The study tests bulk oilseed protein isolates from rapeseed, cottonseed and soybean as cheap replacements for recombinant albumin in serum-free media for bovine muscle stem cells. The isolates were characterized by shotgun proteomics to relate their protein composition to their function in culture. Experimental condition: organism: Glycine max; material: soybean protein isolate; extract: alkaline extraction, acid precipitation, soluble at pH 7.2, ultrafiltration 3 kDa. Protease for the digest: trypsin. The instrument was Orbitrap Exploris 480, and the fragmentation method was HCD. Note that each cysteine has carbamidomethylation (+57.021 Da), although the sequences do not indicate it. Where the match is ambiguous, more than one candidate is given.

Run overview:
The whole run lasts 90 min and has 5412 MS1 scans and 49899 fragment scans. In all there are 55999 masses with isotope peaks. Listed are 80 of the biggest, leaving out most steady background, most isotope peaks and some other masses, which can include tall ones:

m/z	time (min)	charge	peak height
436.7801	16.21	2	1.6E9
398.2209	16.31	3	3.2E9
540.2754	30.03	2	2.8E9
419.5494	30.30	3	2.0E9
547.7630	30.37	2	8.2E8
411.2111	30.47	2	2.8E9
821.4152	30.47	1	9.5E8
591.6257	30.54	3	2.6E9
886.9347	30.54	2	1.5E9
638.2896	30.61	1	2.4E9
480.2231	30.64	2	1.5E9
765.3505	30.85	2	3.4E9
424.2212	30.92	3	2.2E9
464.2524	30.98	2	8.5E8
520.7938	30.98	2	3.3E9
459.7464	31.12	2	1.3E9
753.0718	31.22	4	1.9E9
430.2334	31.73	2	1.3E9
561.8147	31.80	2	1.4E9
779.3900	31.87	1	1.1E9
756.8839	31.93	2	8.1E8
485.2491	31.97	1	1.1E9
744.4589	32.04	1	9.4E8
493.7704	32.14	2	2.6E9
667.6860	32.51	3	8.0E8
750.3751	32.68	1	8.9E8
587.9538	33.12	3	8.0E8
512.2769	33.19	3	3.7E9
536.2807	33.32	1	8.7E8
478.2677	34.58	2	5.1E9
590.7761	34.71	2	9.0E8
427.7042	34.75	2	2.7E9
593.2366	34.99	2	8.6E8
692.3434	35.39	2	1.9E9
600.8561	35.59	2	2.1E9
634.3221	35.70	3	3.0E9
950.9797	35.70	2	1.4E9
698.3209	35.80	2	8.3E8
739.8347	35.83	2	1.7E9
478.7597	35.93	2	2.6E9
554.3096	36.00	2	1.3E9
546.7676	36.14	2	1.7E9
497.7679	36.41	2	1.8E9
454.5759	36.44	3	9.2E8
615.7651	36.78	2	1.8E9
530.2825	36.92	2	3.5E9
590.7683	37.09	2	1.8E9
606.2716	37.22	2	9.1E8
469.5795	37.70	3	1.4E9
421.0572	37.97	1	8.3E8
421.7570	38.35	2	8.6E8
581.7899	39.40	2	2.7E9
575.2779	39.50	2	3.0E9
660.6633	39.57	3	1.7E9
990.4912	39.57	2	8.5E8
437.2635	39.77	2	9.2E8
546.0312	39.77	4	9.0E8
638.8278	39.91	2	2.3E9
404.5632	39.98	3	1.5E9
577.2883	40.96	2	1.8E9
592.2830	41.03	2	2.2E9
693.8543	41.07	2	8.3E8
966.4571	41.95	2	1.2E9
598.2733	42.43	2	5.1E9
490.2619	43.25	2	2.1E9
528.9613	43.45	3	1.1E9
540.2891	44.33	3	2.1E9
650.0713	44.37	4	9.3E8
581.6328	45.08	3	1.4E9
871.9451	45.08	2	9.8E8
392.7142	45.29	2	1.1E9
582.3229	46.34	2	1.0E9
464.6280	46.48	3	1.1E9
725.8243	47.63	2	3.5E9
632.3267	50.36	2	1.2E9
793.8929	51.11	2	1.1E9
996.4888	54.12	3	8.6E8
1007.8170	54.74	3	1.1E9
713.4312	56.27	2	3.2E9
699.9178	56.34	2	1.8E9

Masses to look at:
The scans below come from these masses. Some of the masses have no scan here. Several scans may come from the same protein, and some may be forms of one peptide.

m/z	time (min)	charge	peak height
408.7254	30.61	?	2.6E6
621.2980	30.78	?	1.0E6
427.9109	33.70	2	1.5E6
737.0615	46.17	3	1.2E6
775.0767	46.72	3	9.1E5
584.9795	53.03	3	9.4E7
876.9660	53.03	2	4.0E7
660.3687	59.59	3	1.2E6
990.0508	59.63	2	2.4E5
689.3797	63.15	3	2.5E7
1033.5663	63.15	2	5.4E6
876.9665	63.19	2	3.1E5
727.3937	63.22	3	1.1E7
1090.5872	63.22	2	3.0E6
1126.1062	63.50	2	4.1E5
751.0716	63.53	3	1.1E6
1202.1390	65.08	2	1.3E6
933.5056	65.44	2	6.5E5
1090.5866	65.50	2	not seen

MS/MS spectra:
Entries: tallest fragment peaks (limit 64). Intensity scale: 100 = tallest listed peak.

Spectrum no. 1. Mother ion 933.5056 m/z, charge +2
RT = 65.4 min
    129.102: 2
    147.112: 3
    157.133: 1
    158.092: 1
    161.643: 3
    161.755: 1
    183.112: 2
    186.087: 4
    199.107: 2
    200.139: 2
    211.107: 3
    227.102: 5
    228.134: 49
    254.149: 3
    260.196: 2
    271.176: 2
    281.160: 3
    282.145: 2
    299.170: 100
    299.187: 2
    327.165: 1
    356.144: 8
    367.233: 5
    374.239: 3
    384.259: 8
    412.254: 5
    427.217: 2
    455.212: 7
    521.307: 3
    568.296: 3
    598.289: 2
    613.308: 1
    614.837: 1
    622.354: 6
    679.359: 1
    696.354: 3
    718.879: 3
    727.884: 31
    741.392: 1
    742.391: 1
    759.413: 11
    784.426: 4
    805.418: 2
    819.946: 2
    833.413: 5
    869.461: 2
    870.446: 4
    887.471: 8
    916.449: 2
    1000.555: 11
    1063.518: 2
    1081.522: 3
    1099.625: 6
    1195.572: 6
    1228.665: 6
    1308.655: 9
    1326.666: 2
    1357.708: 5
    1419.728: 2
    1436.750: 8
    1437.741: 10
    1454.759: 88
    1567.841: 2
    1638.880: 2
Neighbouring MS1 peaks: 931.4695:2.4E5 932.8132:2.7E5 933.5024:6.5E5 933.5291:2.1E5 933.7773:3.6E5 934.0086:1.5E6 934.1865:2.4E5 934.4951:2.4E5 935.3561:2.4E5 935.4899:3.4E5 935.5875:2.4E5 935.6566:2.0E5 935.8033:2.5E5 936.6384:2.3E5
Putative peptide: LNALPEEVIQHTFNLK, probability 99%
From: Glycinin G1 (GY1, P04776) (or a close relative)
Explained peaks: 147.112 (y_1 +K) | 260.196 (y_2 +L) | 374.239 (y_3 +N) | 521.307 (y_4 +F) | 622.354 (y_5 +T) | 759.413 (y_6 +H) | 887.471 (y_7 +Q) | 1000.555 (y_8 +I) | 1099.625 (y_9 +V) | 1228.665 (y_10 +E) | 614.837 (y_10^2) | 1357.708 (y_11 +E) | 679.359 (y_11^2) | 1454.759 (y_12 +P) | 727.884 (y_12^2) | 1567.841 (y_13 +L) | 784.426 (y_13^2) | 1638.880 (y_14 +A) | 819.946 (y_14^2) | 228.134 (b_2 +LN) | 299.170 (b_3 +A) | 412.254 (b_4 +L) | 129.102 (y_1-H2O) | 742.391 (y_6-NH3) | 869.461 (y_7-H2O) | 870.446 (y_7-NH3) | 1436.750 (y_12-H2O) | 1437.741 (y_12-NH3) | 718.879 (y_12-H2O^2) | 211.107 (b_2-NH3) | 281.160 (b_3-H2O) | 282.145 (b_3-NH3) | 200.139 (a_2) | 271.176 (a_3) | 384.259 (a_4) | 158.092 (int NA-CO) | 186.087 (int NA) | 199.107 (int PE-CO) | 227.102 (int PE) | 356.144 (int PEE) | 455.212 (int PEEV) | 568.296 (int PEEVI) | 696.354 (int PEEVIQ)

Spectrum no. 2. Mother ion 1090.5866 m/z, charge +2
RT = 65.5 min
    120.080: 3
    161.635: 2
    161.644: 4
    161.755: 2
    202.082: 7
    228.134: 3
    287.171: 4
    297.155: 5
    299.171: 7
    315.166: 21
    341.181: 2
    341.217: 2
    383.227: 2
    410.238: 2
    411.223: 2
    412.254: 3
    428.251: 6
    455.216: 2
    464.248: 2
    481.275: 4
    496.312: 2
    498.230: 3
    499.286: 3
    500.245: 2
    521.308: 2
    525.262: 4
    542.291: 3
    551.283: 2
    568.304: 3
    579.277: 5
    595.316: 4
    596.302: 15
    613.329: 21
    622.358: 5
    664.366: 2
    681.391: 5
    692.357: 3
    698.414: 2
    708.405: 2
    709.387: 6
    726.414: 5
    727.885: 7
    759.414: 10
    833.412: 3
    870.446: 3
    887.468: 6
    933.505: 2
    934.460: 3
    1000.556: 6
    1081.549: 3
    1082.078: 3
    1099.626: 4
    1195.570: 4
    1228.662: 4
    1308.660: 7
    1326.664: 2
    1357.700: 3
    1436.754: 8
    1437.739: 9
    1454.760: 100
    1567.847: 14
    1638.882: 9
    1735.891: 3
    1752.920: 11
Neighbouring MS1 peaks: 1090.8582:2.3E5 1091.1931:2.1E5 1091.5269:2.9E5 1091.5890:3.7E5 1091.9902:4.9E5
Against scan 1, this peptide measures about 314.16 Da heavier. The peaks in common include scan 1's y_8, y_9, y_10, y_11, y_12, y_12^2, y_13 and y_14. Shifted by that mass: that scan's b_2 to 542.291 (b_5 here), b_3 to 613.329 (b_6 here), b_4 to 726.414 (b_7 here).
Putative peptide: NSLLNALPEEVIQHTFNLK, probability 99%
From: Glycinin G1 (GY1, P04776) (or a close relative)
Explained peaks: 521.308 (y_4) | 622.358 (y_5 +T) | 759.414 (y_6 +H) | 887.468 (y_7 +Q) | 1000.556 (y_8 +I) | 1099.626 (y_9 +V) | 1228.662 (y_10 +E) | 1357.700 (y_11 +E) | 1454.760 (y_12 +P) | 727.885 (y_12^2) | 1567.847 (y_13 +L) | 1638.882 (y_14 +A) | 1752.920 (y_15 +N) | 933.505 (y_16^2 +L) | 202.082 (b_2 +NS) | 315.166 (b_3 +L) | 428.251 (b_4 +L) | 542.291 (b_5 +N) | 613.329 (b_6 +A) | 726.414 (b_7 +L) | 1081.549 (b_10 +PEE) | 870.446 (y_7-NH3) | 1436.754 (y_12-H2O) | 1437.739 (y_12-NH3) | 1735.891 (y_15-NH3) | 297.155 (b_3-H2O) | 410.238 (b_4-H2O) | 411.223 (b_4-NH3) | 525.262 (b_5-NH3) | 595.316 (b_6-H2O) | 596.302 (b_6-NH3) | 708.405 (b_7-H2O) | 709.387 (b_7-NH3) | 287.171 (a_3) | 698.414 (a_7) | 1082.078 (prec-NH3^2) | 228.134 (int LN) | 299.171 (int LNA) | 341.217 (int LLN) | 412.254 (int LLNA) | 455.216 (int PEEV) | 120.080 (Imm-F)

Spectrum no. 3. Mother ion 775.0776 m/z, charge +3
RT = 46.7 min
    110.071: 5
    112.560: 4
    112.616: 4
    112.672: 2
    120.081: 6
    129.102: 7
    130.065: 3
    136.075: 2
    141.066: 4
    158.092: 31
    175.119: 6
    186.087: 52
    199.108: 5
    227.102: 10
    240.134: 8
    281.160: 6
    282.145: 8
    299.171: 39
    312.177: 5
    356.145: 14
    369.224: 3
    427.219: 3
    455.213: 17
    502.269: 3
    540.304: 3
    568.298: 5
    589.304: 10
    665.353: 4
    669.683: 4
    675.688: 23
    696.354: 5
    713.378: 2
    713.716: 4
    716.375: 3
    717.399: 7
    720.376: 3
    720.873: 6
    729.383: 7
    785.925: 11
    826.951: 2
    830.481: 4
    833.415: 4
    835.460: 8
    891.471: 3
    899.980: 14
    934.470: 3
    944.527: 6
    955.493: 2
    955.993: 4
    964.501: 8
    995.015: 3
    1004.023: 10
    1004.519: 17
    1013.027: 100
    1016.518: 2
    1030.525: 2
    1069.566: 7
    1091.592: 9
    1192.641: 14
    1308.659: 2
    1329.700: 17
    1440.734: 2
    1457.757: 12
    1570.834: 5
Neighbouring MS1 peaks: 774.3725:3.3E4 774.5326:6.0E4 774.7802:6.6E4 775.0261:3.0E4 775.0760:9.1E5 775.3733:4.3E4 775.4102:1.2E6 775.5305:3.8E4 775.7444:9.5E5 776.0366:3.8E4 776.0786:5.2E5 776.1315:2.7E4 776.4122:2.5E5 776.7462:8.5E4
Putative peptide: NALPEEVIQHTFNLKSQQAR, probability 99%
From: Glycinin G1 (GY1, P04776) (or a close relative)
Explained peaks: 175.119 (y_1 +R) | 502.269 (y_4 +QQA) | 589.304 (y_5 +S) | 717.399 (y_6 +K) | 830.481 (y_7 +L) | 944.527 (y_8 +N) | 1091.592 (y_9 +F) | 1192.641 (y_10 +T) | 1329.700 (y_11 +H) | 665.353 (y_11^2) | 1457.757 (y_12 +Q) | 729.383 (y_12^2) | 1570.834 (y_13 +I) | 785.925 (y_13^2) | 835.460 (y_14^2 +V) | 899.980 (y_15^2 +E) | 964.501 (y_16^2 +E) | 1013.027 (y_17^2 +P) | 675.688 (y_17^3) | 1069.566 (y_18^2 +L) | 713.378 (y_18^3) | 186.087 (b_2 +NA) | 299.171 (b_3 +L) | 1440.734 (y_12-NH3) | 720.376 (y_12-H2O^2) | 720.873 (y_12-NH3^2) | 826.951 (y_14-NH3^2) | 891.471 (y_15-NH3^2) | 955.493 (y_16-H2O^2) | 955.993 (y_16-NH3^2) | 1004.023 (y_17-H2O^2) | 1004.519 (y_17-NH3^2) | 281.160 (b_3-H2O) | 282.145 (b_3-NH3) | 1030.525 (b_18-H2O^2) | 158.092 (a_2) | 199.108 (int PE-CO) | 227.102 (int PE) | 356.145 (int PEE) | 455.213 (int PEEV) | 568.298 (int PEEVI) | 696.354 (int PEEVIQ) | 110.071 (Imm-H) | 120.081 (Imm-F) | 713.716 (y_18^3+i)

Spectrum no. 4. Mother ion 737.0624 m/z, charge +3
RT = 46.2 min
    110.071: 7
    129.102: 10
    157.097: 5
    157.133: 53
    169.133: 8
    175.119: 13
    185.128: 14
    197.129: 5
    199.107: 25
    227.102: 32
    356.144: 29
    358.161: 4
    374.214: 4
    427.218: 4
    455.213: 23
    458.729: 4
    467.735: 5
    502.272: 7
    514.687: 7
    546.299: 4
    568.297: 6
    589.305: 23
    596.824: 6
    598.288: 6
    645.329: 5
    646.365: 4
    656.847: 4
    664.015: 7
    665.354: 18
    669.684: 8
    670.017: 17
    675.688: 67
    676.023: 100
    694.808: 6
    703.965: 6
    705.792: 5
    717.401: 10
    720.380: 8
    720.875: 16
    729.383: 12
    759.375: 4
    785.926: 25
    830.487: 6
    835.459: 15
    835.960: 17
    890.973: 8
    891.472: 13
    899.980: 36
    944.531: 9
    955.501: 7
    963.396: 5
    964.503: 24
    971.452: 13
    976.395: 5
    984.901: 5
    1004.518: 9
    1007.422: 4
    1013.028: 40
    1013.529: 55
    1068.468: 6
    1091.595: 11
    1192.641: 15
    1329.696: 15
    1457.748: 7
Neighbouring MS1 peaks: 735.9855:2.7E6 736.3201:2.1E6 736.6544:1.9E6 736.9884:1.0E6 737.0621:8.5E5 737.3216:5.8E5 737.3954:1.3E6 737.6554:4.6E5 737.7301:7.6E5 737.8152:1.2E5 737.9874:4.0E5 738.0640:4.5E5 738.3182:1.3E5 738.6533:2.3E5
Against scan 3, the neutral mass is about 114.05 Da lighter. Shared peaks include scan 3's y_12, y_12^2, y_13^2, y_14^2, y_15^2, y_16^2, y_17^2 and y_17^3. Shifted by that mass: that scan's b_3 to 185.128 (b_2 here).
Putative peptide: ALPEEVIQHTFNLKSQQAR, probability 99%
From: Glycinin G1 (GY1, P04776) (or a close relative)
Explained peaks: 175.119 (y_1 +R) | 374.214 (y_3 +QA) | 502.272 (y_4 +Q) | 589.305 (y_5 +S) | 717.401 (y_6 +K) | 830.487 (y_7 +L) | 944.531 (y_8 +N) | 1091.595 (y_9 +F) | 546.299 (y_9^2) | 1192.641 (y_10 +T) | 596.824 (y_10^2) | 1329.696 (y_11 +H) | 665.354 (y_11^2) | 1457.748 (y_12 +Q) | 729.383 (y_12^2) | 785.926 (y_13^2 +I) | 835.459 (y_14^2 +V) | 899.980 (y_15^2 +E) | 964.503 (y_16^2 +E) | 1013.028 (y_17^2 +P) | 675.688 (y_17^3) | 185.128 (b_2 +AL) | 656.847 (y_11-NH3^2) | 720.380 (y_12-H2O^2) | 720.875 (y_12-NH3^2) | 890.973 (y_15-H2O^2) | 891.472 (y_15-NH3^2) | 955.501 (y_16-H2O^2) | 1004.518 (y_17-NH3^2) | 157.133 (a_2) | 199.107 (int PE-CO) | 227.102 (int PE) | 356.144 (int PEE) | 358.161 (int EEV) | 455.213 (int PEEV) | 568.297 (int PEEVI) | 110.071 (Imm-H) | 676.023 (y_17^3+i) | 835.960 (y_14^2+i) | 1013.529 (y_17^2+i)

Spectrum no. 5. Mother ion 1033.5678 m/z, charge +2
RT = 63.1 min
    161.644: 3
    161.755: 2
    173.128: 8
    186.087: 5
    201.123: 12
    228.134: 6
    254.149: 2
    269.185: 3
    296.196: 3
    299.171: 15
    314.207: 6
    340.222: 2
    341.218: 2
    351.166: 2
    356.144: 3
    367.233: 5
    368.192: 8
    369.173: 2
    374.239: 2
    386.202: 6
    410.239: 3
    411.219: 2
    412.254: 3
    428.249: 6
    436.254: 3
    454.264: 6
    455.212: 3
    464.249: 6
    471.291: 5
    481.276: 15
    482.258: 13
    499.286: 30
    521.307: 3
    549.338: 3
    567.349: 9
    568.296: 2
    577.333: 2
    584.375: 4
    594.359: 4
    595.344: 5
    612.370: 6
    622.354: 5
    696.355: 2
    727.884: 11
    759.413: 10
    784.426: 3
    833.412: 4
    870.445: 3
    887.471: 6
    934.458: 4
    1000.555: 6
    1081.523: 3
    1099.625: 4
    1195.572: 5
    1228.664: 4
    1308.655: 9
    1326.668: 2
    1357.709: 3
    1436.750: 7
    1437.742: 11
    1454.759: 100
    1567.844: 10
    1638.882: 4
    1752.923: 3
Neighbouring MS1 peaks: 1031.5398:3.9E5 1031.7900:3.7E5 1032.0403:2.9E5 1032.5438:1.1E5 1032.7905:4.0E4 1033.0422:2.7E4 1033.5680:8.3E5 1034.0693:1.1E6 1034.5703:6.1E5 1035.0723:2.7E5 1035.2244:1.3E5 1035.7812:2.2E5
Relative to scan 2, the neutral mass is about 114.04 Da lighter. Recurring here: that scan's y_9, y_10, y_11, y_12, y_12^2, y_13, y_14 and y_15. Moved by the same mass: scan 2's b_3 to 201.123 (b_2 here), b_4 to 314.207 (b_3 here), b_5 to 428.249 (b_4 here), b_6 to 499.286 (b_5 here), b_7 to 612.370 (b_6 here).
Putative peptide: SLLNALPEEVIQHTFNLK, probability 99%
From: Glycinin G1 (GY1, P04776) (or a close relative)
Explained peaks: 374.239 (y_3 +NLK) | 521.307 (y_4 +F) | 622.354 (y_5 +T) | 759.413 (y_6 +H) | 887.471 (y_7 +Q) | 1000.555 (y_8 +I) | 1099.625 (y_9 +V) | 1228.664 (y_10 +E) | 1357.709 (y_11 +E) | 1454.759 (y_12 +P) | 727.884 (y_12^2) | 1567.844 (y_13 +L) | 784.426 (y_13^2) | 1638.882 (y_14 +A) | 1752.923 (y_15 +N) | 201.123 (b_2 +SL) | 314.207 (b_3 +L) | 428.249 (b_4 +N) | 499.286 (b_5 +A) | 612.370 (b_6 +L) | 870.445 (y_7-NH3) | 1436.750 (y_12-H2O) | 1437.742 (y_12-NH3) | 296.196 (b_3-H2O) | 410.239 (b_4-H2O) | 411.219 (b_4-NH3) | 481.276 (b_5-H2O) | 482.258 (b_5-NH3) | 594.359 (b_6-H2O) | 595.344 (b_6-NH3) | 173.128 (a_2) | 471.291 (a_5) | 584.375 (a_6) | 186.087 (int NA) | 228.134 (int LN) | 299.171 (int LNA) | 341.218 (int LLN) | 356.144 (int PEE) | 412.254 (int LLNA) | 455.212 (int PEEV) | 568.296 (int PEEVI) | 696.355 (int PEEVIQ)

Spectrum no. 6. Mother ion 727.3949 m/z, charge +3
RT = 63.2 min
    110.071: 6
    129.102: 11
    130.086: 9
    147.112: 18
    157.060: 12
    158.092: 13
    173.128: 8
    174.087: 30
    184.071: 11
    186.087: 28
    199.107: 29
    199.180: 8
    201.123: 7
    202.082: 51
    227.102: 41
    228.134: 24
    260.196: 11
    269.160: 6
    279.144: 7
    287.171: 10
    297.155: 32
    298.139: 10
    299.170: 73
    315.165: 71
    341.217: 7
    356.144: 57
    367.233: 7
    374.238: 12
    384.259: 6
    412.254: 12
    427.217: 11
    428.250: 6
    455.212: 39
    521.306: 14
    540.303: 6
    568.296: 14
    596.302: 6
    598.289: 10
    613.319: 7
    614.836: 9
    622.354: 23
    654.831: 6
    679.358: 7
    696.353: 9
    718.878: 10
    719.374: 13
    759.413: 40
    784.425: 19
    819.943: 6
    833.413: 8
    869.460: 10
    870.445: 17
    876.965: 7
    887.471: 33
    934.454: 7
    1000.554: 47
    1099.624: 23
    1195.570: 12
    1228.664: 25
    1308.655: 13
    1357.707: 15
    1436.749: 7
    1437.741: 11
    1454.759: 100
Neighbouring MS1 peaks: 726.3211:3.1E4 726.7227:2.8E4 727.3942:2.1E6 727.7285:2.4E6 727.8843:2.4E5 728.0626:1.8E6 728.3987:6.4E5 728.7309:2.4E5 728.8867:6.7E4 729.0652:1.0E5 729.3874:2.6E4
Same neutral mass as scan 2, in a different charge state, but 2 min earlier. The peaks in common include that scan's y_5, y_6, y_7, y_8, y_9, y_10, y_11 and y_12.
Putative peptide: NSLLNALPEEVIQHTFNLK, probability 99%
From: Glycinin G1 (GY1, P04776) (or a close relative)
Explained peaks: 147.112 (y_1 +K) | 260.196 (y_2 +L) | 374.238 (y_3 +N) | 521.306 (y_4 +F) | 622.354 (y_5 +T) | 759.413 (y_6 +H) | 887.471 (y_7 +Q) | 1000.554 (y_8 +I) | 1099.624 (y_9 +V) | 1228.664 (y_10 +E) | 614.836 (y_10^2) | 1357.707 (y_11 +E) | 679.358 (y_11^2) | 1454.759 (y_12 +P) | 784.425 (y_13^2 +L) | 819.943 (y_14^2 +A) | 876.965 (y_15^2 +N) | 202.082 (b_2 +NS) | 315.165 (b_3 +L) | 428.250 (b_4 +L) | 129.102 (y_1-H2O) | 130.086 (y_1-NH3) | 869.460 (y_7-H2O) | 870.445 (y_7-NH3) | 1436.749 (y_12-H2O) | 1437.741 (y_12-NH3) | 718.878 (y_12-H2O^2) | 719.374 (y_12-NH3^2) | 184.071 (b_2-H2O) | 297.155 (b_3-H2O) | 298.139 (b_3-NH3) | 596.302 (b_6-NH3) | 174.087 (a_2) | 287.171 (a_3) | 158.092 (int NA-CO) | 173.128 (int SL-CO) | 186.087 (int NA) | 199.107 (int PE-CO) | 201.123 (int SL) | 227.102 (int PE) | 228.134 (int LN) | 299.170 (int LNA) | 341.217 (int LLN) | 356.144 (int PEE) | 412.254 (int LLNA) | 455.212 (int PEEV) | 568.296 (int PEEVI) | 696.353 (int PEEVIQ) | 110.071 (Imm-H)

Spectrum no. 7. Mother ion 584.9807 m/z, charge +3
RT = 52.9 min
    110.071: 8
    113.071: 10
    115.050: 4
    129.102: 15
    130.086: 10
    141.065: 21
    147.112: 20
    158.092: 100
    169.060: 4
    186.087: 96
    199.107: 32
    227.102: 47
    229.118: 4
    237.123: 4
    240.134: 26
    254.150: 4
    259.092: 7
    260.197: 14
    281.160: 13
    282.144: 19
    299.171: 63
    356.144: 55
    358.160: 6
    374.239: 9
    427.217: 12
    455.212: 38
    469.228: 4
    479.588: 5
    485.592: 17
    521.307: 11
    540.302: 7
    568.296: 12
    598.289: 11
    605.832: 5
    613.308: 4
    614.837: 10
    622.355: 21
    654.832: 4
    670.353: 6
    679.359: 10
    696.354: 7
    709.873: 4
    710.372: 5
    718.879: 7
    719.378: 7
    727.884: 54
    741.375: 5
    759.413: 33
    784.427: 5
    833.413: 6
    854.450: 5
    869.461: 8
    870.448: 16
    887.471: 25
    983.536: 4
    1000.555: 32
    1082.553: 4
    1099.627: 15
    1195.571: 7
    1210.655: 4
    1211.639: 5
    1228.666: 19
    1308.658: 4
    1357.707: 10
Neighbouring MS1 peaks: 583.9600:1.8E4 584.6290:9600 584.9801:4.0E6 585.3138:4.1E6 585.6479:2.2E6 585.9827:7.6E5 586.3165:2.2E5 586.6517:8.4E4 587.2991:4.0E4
Relative to scan 1, this peptide measures about 113.08 Da lighter. Shared peaks include that scan's y_8, y_9, y_10, y_10^2, y_11, y_11^2, y_12^2 and y_13^2. Moved by the same mass: that scan's b_4 to 299.171 (b_3 here).
Putative peptide: NALPEEVIQHTFNLK, probability 99%
From: Glycinin G1 (GY1, P04776) (or a close relative)
Explained peaks: 147.112 (y_1 +K) | 260.197 (y_2 +L) | 374.239 (y_3 +N) | 521.307 (y_4 +F) | 622.355 (y_5 +T) | 759.413 (y_6 +H) | 887.471 (y_7 +Q) | 1000.555 (y_8 +I) | 1099.627 (y_9 +V) | 1228.666 (y_10 +E) | 614.837 (y_10^2) | 1357.707 (y_11 +E) | 679.359 (y_11^2) | 727.884 (y_12^2 +P) | 485.592 (y_12^3) | 784.427 (y_13^2 +L) | 186.087 (b_2 +NA) | 299.171 (b_3 +L) | 129.102 (y_1-H2O) | 130.086 (y_1-NH3) | 869.461 (y_7-H2O) | 870.448 (y_7-NH3) | 983.536 (y_8-NH3) | 1210.655 (y_10-H2O) | 1211.639 (y_10-NH3) | 605.832 (y_10-H2O^2) | 670.353 (y_11-H2O^2) | 718.879 (y_12-H2O^2) | 719.378 (y_12-NH3^2) | 169.060 (b_2-NH3) | 281.160 (b_3-H2O) | 282.144 (b_3-NH3) | 158.092 (a_2) | 199.107 (int PE-CO) | 227.102 (int PE) | 229.118 (int EV) | 259.092 (int EE) | 356.144 (int PEE) | 358.160 (int EEV) | 455.212 (int PEEV) | 469.228 (int LPEE) | 568.296 (int PEEVI) | 696.354 (int PEEVIQ) | 110.071 (Imm-H)

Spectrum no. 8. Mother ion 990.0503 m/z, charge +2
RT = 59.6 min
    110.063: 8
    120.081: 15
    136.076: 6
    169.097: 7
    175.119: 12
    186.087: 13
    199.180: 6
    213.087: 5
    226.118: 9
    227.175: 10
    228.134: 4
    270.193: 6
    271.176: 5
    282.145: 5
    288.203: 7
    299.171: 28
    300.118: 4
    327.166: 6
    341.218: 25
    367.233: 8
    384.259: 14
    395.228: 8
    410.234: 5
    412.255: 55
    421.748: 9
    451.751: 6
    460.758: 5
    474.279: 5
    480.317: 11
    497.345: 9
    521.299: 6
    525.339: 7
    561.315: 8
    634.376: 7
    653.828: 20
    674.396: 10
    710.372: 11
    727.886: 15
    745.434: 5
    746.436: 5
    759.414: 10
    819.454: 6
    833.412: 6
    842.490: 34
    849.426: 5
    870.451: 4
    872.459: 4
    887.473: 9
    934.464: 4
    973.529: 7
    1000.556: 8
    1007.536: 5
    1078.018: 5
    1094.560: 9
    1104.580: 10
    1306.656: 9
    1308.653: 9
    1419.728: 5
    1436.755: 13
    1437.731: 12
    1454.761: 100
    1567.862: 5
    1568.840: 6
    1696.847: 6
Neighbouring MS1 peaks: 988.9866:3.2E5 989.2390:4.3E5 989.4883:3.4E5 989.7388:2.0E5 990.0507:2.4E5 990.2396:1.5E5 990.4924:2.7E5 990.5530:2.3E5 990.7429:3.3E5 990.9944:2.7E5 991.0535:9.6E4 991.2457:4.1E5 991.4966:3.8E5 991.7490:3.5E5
Compared with scan 5, the neutral mass is about 87.03 Da lighter. The peaks in common include scan 5's y_6, y_7, y_8, y_12 and y_12^2. Shifted by that mass: scan 5's b_3 to 227.175 (b_2 here), b_4 to 341.218 (b_3 here), b_5 to 412.255 (b_4 here), b_6 to 525.339 (b_5 here).
Putative peptide: LLNALPEEVIQHTFNLK, probability 99%
From: Glycinin G1 (GY1, P04776) (or a close relative)
Explained peaks: 759.414 (y_6) | 887.473 (y_7 +Q) | 1000.556 (y_8 +I) | 1454.761 (y_12) | 727.886 (y_12^2) | 227.175 (b_2 +LL) | 341.218 (b_3 +N) | 412.255 (b_4 +A) | 525.339 (b_5 +L) | 870.451 (y_7-NH3) | 1436.755 (y_12-H2O) | 1437.731 (y_12-NH3) | 395.228 (b_4-NH3) | 199.180 (a_2) | 384.259 (a_4) | 497.345 (a_5) | 186.087 (int NA) | 228.134 (int LN) | 299.171 (int LNA) | 120.081 (Imm-F)

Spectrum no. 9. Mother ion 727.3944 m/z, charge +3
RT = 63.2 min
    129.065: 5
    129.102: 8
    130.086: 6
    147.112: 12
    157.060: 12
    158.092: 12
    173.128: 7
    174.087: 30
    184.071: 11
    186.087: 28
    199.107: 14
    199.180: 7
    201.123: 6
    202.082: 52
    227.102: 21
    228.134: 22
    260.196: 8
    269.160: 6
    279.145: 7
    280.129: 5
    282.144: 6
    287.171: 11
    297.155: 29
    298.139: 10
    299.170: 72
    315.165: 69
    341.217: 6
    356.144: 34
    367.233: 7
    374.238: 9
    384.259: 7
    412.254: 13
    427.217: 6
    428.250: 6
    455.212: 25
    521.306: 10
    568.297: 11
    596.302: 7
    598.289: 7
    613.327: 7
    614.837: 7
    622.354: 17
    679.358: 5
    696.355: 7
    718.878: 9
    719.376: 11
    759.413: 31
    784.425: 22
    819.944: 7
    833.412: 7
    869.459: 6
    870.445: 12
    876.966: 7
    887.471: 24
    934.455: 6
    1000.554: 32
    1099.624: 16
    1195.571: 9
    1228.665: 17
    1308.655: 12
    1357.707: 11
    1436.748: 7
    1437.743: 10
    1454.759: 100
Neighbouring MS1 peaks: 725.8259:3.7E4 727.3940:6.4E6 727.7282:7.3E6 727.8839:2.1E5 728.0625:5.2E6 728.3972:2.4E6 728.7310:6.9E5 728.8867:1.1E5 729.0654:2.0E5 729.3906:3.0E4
The same precursor as scan 6 and at about the same time. Recurring here: scan 6's y_10, y_10^2, y_11, y_11^2, y_12, y_13^2, y_14^2 and y_15^2.
Putative peptide: NSLLNALPEEVIQHTFNLK, probability 99%
From: Glycinin G1 (GY1, P04776) (or a close relative)
Explained peaks: 147.112 (y_1 +K) | 260.196 (y_2 +L) | 374.238 (y_3 +N) | 521.306 (y_4 +F) | 622.354 (y_5 +T) | 759.413 (y_6 +H) | 887.471 (y_7 +Q) | 1000.554 (y_8 +I) | 1099.624 (y_9 +V) | 1228.665 (y_10 +E) | 614.837 (y_10^2) | 1357.707 (y_11 +E) | 679.358 (y_11^2) | 1454.759 (y_12 +P) | 784.425 (y_13^2 +L) | 819.944 (y_14^2 +A) | 876.966 (y_15^2 +N) | 202.082 (b_2 +NS) | 315.165 (b_3 +L) | 428.250 (b_4 +L) | 613.327 (b_6 +NA) | 129.102 (y_1-H2O) | 130.086 (y_1-NH3) | 869.459 (y_7-H2O) | 870.445 (y_7-NH3) | 1436.748 (y_12-H2O) | 1437.743 (y_12-NH3) | 718.878 (y_12-H2O^2) | 719.376 (y_12-NH3^2) | 184.071 (b_2-H2O) | 297.155 (b_3-H2O) | 298.139 (b_3-NH3) | 596.302 (b_6-NH3) | 174.087 (a_2) | 287.171 (a_3) | 158.092 (int NA-CO) | 173.128 (int SL-CO) | 186.087 (int NA) | 199.107 (int PE-CO) | 201.123 (int SL) | 227.102 (int PE) | 228.134 (int LN) | 299.170 (int LNA) | 341.217 (int LLN) | 356.144 (int PEE) | 412.254 (int LLNA) | 455.212 (int PEEV) | 568.297 (int PEEVI) | 696.355 (int PEEVIQ)

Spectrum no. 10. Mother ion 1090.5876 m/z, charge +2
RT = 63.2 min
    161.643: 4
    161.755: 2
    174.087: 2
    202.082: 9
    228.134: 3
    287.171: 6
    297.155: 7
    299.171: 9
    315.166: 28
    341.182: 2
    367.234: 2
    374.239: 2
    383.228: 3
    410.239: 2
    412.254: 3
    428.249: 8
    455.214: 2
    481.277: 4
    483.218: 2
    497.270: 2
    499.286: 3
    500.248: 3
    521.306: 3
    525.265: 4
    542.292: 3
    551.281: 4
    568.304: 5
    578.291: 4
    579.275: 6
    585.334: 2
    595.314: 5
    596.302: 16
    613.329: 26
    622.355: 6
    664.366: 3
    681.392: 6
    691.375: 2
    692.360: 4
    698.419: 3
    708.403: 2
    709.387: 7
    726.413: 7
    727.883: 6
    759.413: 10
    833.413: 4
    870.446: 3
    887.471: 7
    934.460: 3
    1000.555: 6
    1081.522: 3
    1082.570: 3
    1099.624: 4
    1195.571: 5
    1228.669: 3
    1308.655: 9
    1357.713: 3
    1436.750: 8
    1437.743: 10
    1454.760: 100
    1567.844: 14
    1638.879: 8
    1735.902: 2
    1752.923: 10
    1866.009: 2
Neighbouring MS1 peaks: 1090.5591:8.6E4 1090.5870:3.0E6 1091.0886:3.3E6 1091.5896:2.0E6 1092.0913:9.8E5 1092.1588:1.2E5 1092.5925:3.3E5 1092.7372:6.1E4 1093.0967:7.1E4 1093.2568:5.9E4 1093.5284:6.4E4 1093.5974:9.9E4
Same neutral mass as scan 9, in a different charge state and at about the same time. Recurring here: that scan's y_5, y_6, y_7, y_8, y_9, y_10, y_11 and y_12.
Putative peptide: NSLLNALPEEVIQHTFNLK, probability 99%
From: Glycinin G1 (GY1, P04776) (or a close relative)
Explained peaks: 374.239 (y_3 +NLK) | 521.306 (y_4 +F) | 622.355 (y_5 +T) | 759.413 (y_6 +H) | 887.471 (y_7 +Q) | 1000.555 (y_8 +I) | 1099.624 (y_9 +V) | 1228.669 (y_10 +E) | 1357.713 (y_11 +E) | 1454.760 (y_12 +P) | 727.883 (y_12^2) | 1567.844 (y_13 +L) | 1638.879 (y_14 +A) | 1752.923 (y_15 +N) | 1866.009 (y_16 +L) | 202.082 (b_2 +NS) | 315.166 (b_3 +L) | 428.249 (b_4 +L) | 542.292 (b_5 +N) | 613.329 (b_6 +A) | 726.413 (b_7 +L) | 870.446 (y_7-NH3) | 1436.750 (y_12-H2O) | 1437.743 (y_12-NH3) | 1735.902 (y_15-NH3) | 297.155 (b_3-H2O) | 410.239 (b_4-H2O) | 525.265 (b_5-NH3) | 595.314 (b_6-H2O) | 596.302 (b_6-NH3) | 708.403 (b_7-H2O) | 709.387 (b_7-NH3) | 174.087 (a_2) | 287.171 (a_3) | 585.334 (a_6) | 698.419 (a_7) | 228.134 (int LN) | 299.171 (int LNA) | 412.254 (int LLNA) | 455.214 (int PEEV)

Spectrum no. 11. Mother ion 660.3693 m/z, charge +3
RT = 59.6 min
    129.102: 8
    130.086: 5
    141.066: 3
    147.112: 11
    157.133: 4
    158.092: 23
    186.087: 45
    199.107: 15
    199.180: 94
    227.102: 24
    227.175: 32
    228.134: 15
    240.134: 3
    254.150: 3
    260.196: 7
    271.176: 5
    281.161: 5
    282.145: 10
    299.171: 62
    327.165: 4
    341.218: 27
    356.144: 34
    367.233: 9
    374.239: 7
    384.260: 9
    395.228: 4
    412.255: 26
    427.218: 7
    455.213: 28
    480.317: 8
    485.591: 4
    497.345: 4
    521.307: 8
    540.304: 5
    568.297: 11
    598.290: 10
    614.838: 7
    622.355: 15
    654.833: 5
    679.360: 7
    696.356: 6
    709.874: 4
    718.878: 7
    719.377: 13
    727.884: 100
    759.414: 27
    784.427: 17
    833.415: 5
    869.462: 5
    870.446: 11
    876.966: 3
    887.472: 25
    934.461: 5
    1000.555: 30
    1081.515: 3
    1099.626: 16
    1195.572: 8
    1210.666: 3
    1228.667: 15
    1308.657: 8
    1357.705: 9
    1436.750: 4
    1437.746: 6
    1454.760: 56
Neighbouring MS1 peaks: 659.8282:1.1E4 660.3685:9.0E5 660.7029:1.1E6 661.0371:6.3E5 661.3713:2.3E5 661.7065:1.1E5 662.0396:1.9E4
Same neutral mass as scan 8, in a different charge state and at about the same time. Shared peaks include scan 8's b_2, b_3, b_4, y_6, y_7, y_8, y_12 and y_12^2.
Putative peptide: LLNALPEEVIQHTFNLK, probability 99%
From: Glycinin G1 (GY1, P04776) (or a close relative)
Explained peaks: 147.112 (y_1 +K) | 260.196 (y_2 +L) | 374.239 (y_3 +N) | 521.307 (y_4 +F) | 622.355 (y_5 +T) | 759.414 (y_6 +H) | 887.472 (y_7 +Q) | 1000.555 (y_8 +I) | 1099.626 (y_9 +V) | 1228.667 (y_10 +E) | 614.838 (y_10^2) | 1357.705 (y_11 +E) | 679.360 (y_11^2) | 1454.760 (y_12 +P) | 727.884 (y_12^2) | 784.427 (y_13^2 +L) | 876.966 (y_15^2 +NA) | 227.175 (b_2 +LL) | 341.218 (b_3 +N) | 412.255 (b_4 +A) | 129.102 (y_1-H2O) | 130.086 (y_1-NH3) | 869.462 (y_7-H2O) | 870.446 (y_7-NH3) | 1210.666 (y_10-H2O) | 1436.750 (y_12-H2O) | 1437.746 (y_12-NH3) | 718.878 (y_12-H2O^2) | 719.377 (y_12-NH3^2) | 395.228 (b_4-NH3) | 199.180 (a_2) | 384.260 (a_4) | 158.092 (int NA-CO) | 186.087 (int NA) | 199.107 (int PE-CO) | 227.102 (int PE) | 228.134 (int LN) | 299.171 (int LNA) | 356.144 (int PEE) | 455.213 (int PEEV) | 568.297 (int PEEVI) | 696.356 (int PEEVIQ)

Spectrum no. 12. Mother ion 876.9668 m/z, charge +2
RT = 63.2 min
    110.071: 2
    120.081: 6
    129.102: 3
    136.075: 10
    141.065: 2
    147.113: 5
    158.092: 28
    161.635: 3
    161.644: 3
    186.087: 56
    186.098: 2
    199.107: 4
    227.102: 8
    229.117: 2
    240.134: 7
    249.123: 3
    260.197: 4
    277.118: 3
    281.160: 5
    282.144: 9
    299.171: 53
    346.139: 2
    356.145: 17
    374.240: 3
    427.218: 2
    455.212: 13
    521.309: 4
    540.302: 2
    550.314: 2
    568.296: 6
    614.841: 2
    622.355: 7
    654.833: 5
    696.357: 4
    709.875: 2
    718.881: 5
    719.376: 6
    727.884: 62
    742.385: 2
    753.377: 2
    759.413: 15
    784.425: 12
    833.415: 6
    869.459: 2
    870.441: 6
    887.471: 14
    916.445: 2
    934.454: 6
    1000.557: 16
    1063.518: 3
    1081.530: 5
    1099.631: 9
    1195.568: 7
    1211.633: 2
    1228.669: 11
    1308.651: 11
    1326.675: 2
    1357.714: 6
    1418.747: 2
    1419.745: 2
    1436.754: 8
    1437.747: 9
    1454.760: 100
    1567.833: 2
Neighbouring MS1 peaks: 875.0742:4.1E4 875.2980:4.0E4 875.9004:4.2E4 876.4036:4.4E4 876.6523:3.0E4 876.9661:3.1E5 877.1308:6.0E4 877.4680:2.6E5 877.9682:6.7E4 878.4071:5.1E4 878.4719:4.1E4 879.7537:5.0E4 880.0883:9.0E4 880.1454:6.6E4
The same neutral mass as scan 7, at another charge, but 10 min later. The peaks in common include that scan's y_7, y_8, y_9, y_10, y_10^2, y_11, y_12^2 and y_13^2.
Putative peptide: NALPEEVIQHTFNLK, probability 99%
From: Glycinin G1 (GY1, P04776) (or a close relative)
Explained peaks: 147.113 (y_1 +K) | 260.197 (y_2 +L) | 374.240 (y_3 +N) | 521.309 (y_4 +F) | 622.355 (y_5 +T) | 759.413 (y_6 +H) | 887.471 (y_7 +Q) | 1000.557 (y_8 +I) | 1099.631 (y_9 +V) | 550.314 (y_9^2) | 1228.669 (y_10 +E) | 614.841 (y_10^2) | 1357.714 (y_11 +E) | 1454.760 (y_12 +P) | 727.884 (y_12^2) | 1567.833 (y_13 +L) | 784.425 (y_13^2) | 186.087 (b_2 +NA) | 299.171 (b_3 +L) | 753.377 (b_7) | 129.102 (y_1-H2O) | 742.385 (y_6-NH3) | 869.459 (y_7-H2O) | 870.441 (y_7-NH3) | 1211.633 (y_10-NH3) | 1436.754 (y_12-H2O) | 1437.747 (y_12-NH3) | 718.881 (y_12-H2O^2) | 719.376 (y_12-NH3^2) | 281.160 (b_3-H2O) | 282.144 (b_3-NH3) | 158.092 (a_2) | 199.107 (int PE-CO) | 227.102 (int PE) | 229.117 (int EV) | 249.123 (int TF) | 356.145 (int PEE) | 455.212 (int PEEV) | 568.296 (int PEEVI) | 696.357 (int PEEVIQ) | 110.071 (Imm-H) | 120.081 (Imm-F)

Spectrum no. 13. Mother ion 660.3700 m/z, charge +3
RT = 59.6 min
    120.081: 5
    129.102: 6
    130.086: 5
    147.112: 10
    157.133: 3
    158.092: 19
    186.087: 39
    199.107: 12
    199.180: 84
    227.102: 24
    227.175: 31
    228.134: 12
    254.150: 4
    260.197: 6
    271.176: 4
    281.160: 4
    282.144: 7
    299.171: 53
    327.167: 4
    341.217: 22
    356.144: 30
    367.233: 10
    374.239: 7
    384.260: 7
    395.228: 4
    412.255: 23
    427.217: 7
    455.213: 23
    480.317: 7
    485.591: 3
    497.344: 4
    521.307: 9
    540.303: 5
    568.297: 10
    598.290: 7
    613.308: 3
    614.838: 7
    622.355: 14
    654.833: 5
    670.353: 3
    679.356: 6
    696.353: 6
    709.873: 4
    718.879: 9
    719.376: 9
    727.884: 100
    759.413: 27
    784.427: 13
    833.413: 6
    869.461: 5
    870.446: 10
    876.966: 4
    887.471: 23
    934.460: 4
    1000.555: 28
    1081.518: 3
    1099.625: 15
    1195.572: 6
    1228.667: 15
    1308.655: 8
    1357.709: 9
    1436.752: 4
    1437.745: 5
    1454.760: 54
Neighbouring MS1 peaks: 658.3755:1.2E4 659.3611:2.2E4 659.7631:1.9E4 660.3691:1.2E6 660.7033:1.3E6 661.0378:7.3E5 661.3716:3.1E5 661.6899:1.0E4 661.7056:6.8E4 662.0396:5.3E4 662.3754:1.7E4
The same precursor as scan 11 and at about the same time. The peaks in common include scan 11's y_10, y_10^2, y_11, y_11^2, y_12, y_12^2, y_13^2 and y_15^2.
Putative peptide: LLNALPEEVIQHTFNLK, probability 99%
From: Glycinin G1 (GY1, P04776) (or a close relative)
Explained peaks: 147.112 (y_1 +K) | 260.197 (y_2 +L) | 374.239 (y_3 +N) | 521.307 (y_4 +F) | 622.355 (y_5 +T) | 759.413 (y_6 +H) | 887.471 (y_7 +Q) | 1000.555 (y_8 +I) | 1099.625 (y_9 +V) | 1228.667 (y_10 +E) | 614.838 (y_10^2) | 1357.709 (y_11 +E) | 679.356 (y_11^2) | 1454.760 (y_12 +P) | 727.884 (y_12^2) | 784.427 (y_13^2 +L) | 876.966 (y_15^2 +NA) | 227.175 (b_2 +LL) | 341.217 (b_3 +N) | 412.255 (b_4 +A) | 129.102 (y_1-H2O) | 130.086 (y_1-NH3) | 869.461 (y_7-H2O) | 870.446 (y_7-NH3) | 670.353 (y_11-H2O^2) | 1436.752 (y_12-H2O) | 1437.745 (y_12-NH3) | 718.879 (y_12-H2O^2) | 719.376 (y_12-NH3^2) | 395.228 (b_4-NH3) | 199.180 (a_2) | 384.260 (a_4) | 158.092 (int NA-CO) | 186.087 (int NA) | 199.107 (int PE-CO) | 227.102 (int PE) | 228.134 (int LN) | 299.171 (int LNA) | 356.144 (int PEE) | 455.213 (int PEEV) | 568.297 (int PEEVI) | 696.353 (int PEEVIQ) | 120.081 (Imm-F)

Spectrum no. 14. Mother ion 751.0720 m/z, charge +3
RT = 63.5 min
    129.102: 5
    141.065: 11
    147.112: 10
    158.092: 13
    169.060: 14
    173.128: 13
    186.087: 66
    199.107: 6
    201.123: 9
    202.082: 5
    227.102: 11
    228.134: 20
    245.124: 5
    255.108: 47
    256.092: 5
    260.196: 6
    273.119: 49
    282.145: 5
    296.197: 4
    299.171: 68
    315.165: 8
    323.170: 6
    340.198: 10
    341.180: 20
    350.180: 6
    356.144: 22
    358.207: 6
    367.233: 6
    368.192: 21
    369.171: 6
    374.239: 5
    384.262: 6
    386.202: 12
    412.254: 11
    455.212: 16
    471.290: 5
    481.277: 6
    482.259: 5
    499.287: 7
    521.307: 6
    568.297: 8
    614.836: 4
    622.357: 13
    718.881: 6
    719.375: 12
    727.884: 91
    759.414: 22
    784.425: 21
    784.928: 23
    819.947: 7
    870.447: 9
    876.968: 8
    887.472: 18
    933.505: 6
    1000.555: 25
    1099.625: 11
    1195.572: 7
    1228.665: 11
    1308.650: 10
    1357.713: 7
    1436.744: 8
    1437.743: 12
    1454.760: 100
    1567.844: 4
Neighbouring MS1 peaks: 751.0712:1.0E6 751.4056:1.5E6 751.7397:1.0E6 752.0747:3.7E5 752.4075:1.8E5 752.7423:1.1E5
Against scan 6, this peptide measures about 71.03 Da heavier. The peaks in common include that scan's y_9, y_10, y_10^2, y_11, y_12, y_13^2, y_14^2 and y_15^2. Moved by the same mass: that scan's b_2 to 273.119 (b_3 here), b_3 to 386.202 (b_4 here), b_4 to 499.287 (b_5 here).
Putative peptide: ANSLLNALPEEVIQHTFNLK, probability 99%
From: Glycinin G1 (GY1, P04776) (or a close relative)
Explained peaks: 147.112 (y_1 +K) | 260.196 (y_2 +L) | 374.239 (y_3 +N) | 521.307 (y_4 +F) | 622.357 (y_5 +T) | 759.414 (y_6 +H) | 887.472 (y_7 +Q) | 1000.555 (y_8 +I) | 1099.625 (y_9 +V) | 1228.665 (y_10 +E) | 614.836 (y_10^2) | 1357.713 (y_11 +E) | 1454.760 (y_12 +P) | 727.884 (y_12^2) | 1567.844 (y_13 +L) | 784.425 (y_13^2) | 819.947 (y_14^2 +A) | 876.968 (y_15^2 +N) | 933.505 (y_16^2 +L) | 186.087 (b_2 +AN) | 273.119 (b_3 +S) | 386.202 (b_4 +L) | 499.287 (b_5 +L) | 129.102 (y_1-H2O) | 870.447 (y_7-NH3) | 1436.744 (y_12-H2O) | 1437.743 (y_12-NH3) | 718.881 (y_12-H2O^2) | 719.375 (y_12-NH3^2) | 169.060 (b_2-NH3) | 255.108 (b_3-H2O) | 256.092 (b_3-NH3) | 368.192 (b_4-H2O) | 481.277 (b_5-H2O) | 482.259 (b_5-NH3) | 158.092 (a_2) | 245.124 (a_3) | 358.207 (a_4) | 471.290 (a_5) | 173.128 (int SL-CO) | 199.107 (int PE-CO) | 201.123 (int SL) | 202.082 (int NS) | 227.102 (int PE) | 228.134 (int LN) | 299.171 (int LNA) | 315.165 (int NSL) | 356.144 (int PEE) | 412.254 (int LLNA) | 455.212 (int PEEV) | 568.297 (int PEEVI) | 784.928 (y_13^2+i)

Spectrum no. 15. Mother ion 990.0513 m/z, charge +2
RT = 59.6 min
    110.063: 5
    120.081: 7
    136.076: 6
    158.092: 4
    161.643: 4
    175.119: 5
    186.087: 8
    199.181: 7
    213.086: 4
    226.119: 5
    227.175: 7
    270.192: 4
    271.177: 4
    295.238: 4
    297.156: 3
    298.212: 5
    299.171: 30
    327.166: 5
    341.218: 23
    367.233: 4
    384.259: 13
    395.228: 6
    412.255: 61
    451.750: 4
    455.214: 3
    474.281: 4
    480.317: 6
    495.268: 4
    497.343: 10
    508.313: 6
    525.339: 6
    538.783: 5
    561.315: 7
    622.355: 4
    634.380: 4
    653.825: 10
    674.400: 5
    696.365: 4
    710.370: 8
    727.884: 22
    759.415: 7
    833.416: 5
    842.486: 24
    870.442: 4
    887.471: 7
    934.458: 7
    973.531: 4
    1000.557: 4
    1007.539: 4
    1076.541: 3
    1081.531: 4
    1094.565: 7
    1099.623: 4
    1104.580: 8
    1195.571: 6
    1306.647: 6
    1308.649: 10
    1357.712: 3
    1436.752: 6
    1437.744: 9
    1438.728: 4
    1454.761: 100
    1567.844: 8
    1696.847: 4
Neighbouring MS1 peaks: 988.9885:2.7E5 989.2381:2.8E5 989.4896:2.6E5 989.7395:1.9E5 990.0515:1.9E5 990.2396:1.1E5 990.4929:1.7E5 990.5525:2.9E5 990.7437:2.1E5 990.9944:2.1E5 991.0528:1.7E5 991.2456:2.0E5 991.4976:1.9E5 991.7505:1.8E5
The same neutral mass as scan 13, at another charge and at about the same time. Shared peaks include scan 13's y_5, y_6, y_7, y_8, y_9, y_11, y_12 and y_12^2.
Putative peptide: LLNALPEEVIQHTFNLK, probability 99%
From: Glycinin G1 (GY1, P04776) (or a close relative)
Explained peaks: 622.355 (y_5) | 759.415 (y_6 +H) | 887.471 (y_7 +Q) | 1000.557 (y_8 +I) | 1099.623 (y_9 +V) | 1357.712 (y_11 +EE) | 1454.761 (y_12 +P) | 727.884 (y_12^2) | 1567.844 (y_13 +L) | 227.175 (b_2 +LL) | 341.218 (b_3 +N) | 412.255 (b_4 +A) | 525.339 (b_5 +L) | 870.442 (y_7-NH3) | 1436.752 (y_12-H2O) | 1437.744 (y_12-NH3) | 395.228 (b_4-NH3) | 508.313 (b_5-NH3) | 199.181 (a_2) | 384.259 (a_4) | 497.343 (a_5) | 158.092 (int NA-CO) | 186.087 (int NA) | 299.171 (int LNA) | 455.214 (int PEEV) | 120.081 (Imm-F)

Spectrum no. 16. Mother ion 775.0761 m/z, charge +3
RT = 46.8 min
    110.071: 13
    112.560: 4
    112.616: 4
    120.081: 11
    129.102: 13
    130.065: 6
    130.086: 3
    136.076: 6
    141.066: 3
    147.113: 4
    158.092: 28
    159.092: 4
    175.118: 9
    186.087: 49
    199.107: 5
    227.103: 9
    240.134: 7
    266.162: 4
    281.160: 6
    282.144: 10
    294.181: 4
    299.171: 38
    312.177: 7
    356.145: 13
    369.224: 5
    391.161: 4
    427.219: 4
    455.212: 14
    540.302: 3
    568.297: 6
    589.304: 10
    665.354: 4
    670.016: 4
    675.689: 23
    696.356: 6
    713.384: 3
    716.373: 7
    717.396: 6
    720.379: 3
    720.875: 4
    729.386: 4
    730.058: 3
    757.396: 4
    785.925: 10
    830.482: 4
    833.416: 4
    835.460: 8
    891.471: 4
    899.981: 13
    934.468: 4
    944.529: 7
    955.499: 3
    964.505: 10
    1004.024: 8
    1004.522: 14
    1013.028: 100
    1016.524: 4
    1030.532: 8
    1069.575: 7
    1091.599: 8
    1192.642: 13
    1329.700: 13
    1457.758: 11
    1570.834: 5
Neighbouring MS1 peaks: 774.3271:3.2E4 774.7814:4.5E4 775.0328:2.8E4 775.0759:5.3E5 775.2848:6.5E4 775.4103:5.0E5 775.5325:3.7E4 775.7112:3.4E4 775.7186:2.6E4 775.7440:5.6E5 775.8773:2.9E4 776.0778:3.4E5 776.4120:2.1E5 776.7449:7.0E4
The same precursor as scan 3 and at about the same time. Shared peaks include that scan's y_13^2, y_14^2, y_15^2, y_16^2, y_17^2, y_17^3, y_18^2 and y_18^3.
Putative peptide: NALPEEVIQHTFNLKSQQAR, probability 99%
From: Glycinin G1 (GY1, P04776) (or a close relative)
Explained peaks: 175.118 (y_1 +R) | 589.304 (y_5) | 717.396 (y_6 +K) | 830.482 (y_7 +L) | 944.529 (y_8 +N) | 1091.599 (y_9 +F) | 1192.642 (y_10 +T) | 1329.700 (y_11 +H) | 665.354 (y_11^2) | 1457.758 (y_12 +Q) | 729.386 (y_12^2) | 1570.834 (y_13 +I) | 785.925 (y_13^2) | 835.460 (y_14^2 +V) | 899.981 (y_15^2 +E) | 964.505 (y_16^2 +E) | 1013.028 (y_17^2 +P) | 675.689 (y_17^3) | 1069.575 (y_18^2 +L) | 713.384 (y_18^3) | 186.087 (b_2 +NA) | 299.171 (b_3 +L) | 720.379 (y_12-H2O^2) | 720.875 (y_12-NH3^2) | 891.471 (y_15-NH3^2) | 955.499 (y_16-H2O^2) | 1004.024 (y_17-H2O^2) | 1004.522 (y_17-NH3^2) | 281.160 (b_3-H2O) | 282.144 (b_3-NH3) | 1030.532 (b_18-H2O^2) | 158.092 (a_2) | 199.107 (int PE-CO) | 227.103 (int PE) | 356.145 (int PEE) | 455.212 (int PEEV) | 568.297 (int PEEVI) | 696.356 (int PEEVIQ) | 110.071 (Imm-H) | 120.081 (Imm-F)

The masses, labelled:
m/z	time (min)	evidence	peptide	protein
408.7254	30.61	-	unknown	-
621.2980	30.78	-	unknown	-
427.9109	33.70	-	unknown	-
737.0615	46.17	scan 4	ALPEEVIQHTFNLKSQQAR	GY1 (or a close relative)
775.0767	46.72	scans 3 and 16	NALPEEVIQHTFNLKSQQAR	GY1 (or a close relative)
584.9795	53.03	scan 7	NALPEEVIQHTFNLK	GY1 (or a close relative)
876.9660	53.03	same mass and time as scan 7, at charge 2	NALPEEVIQHTFNLK	GY1 (or a close relative)
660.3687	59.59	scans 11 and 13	LLNALPEEVIQHTFNLK	GY1 (or a close relative)
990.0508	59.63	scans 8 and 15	LLNALPEEVIQHTFNLK	GY1 (or a close relative)
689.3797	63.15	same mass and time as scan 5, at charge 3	SLLNALPEEVIQHTFNLK	GY1 (or a close relative)
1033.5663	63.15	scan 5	SLLNALPEEVIQHTFNLK	GY1 (or a close relative)
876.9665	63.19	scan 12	NALPEEVIQHTFNLK	GY1 (or a close relative)
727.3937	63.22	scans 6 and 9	NSLLNALPEEVIQHTFNLK	GY1 (or a close relative)
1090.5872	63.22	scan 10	NSLLNALPEEVIQHTFNLK	GY1 (or a close relative)
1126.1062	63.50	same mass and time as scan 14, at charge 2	ANSLLNALPEEVIQHTFNLK	GY1 (or a close relative)
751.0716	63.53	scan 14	ANSLLNALPEEVIQHTFNLK	GY1 (or a close relative)
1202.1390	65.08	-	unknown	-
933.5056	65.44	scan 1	LNALPEEVIQHTFNLK	GY1 (or a close relative)
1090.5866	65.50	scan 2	NSLLNALPEEVIQHTFNLK	GY1 (or a close relative)

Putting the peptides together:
- Scans 1, 2, 3, 4, 5, 6, 7, 8, 9, 10, 11, 12, 13, 14, 15 and 16: 8 peptides of Glycinin G1 (GY1, P04776). These scans cover residues 448-472 of its 495 residues. Each could also come from a close relative.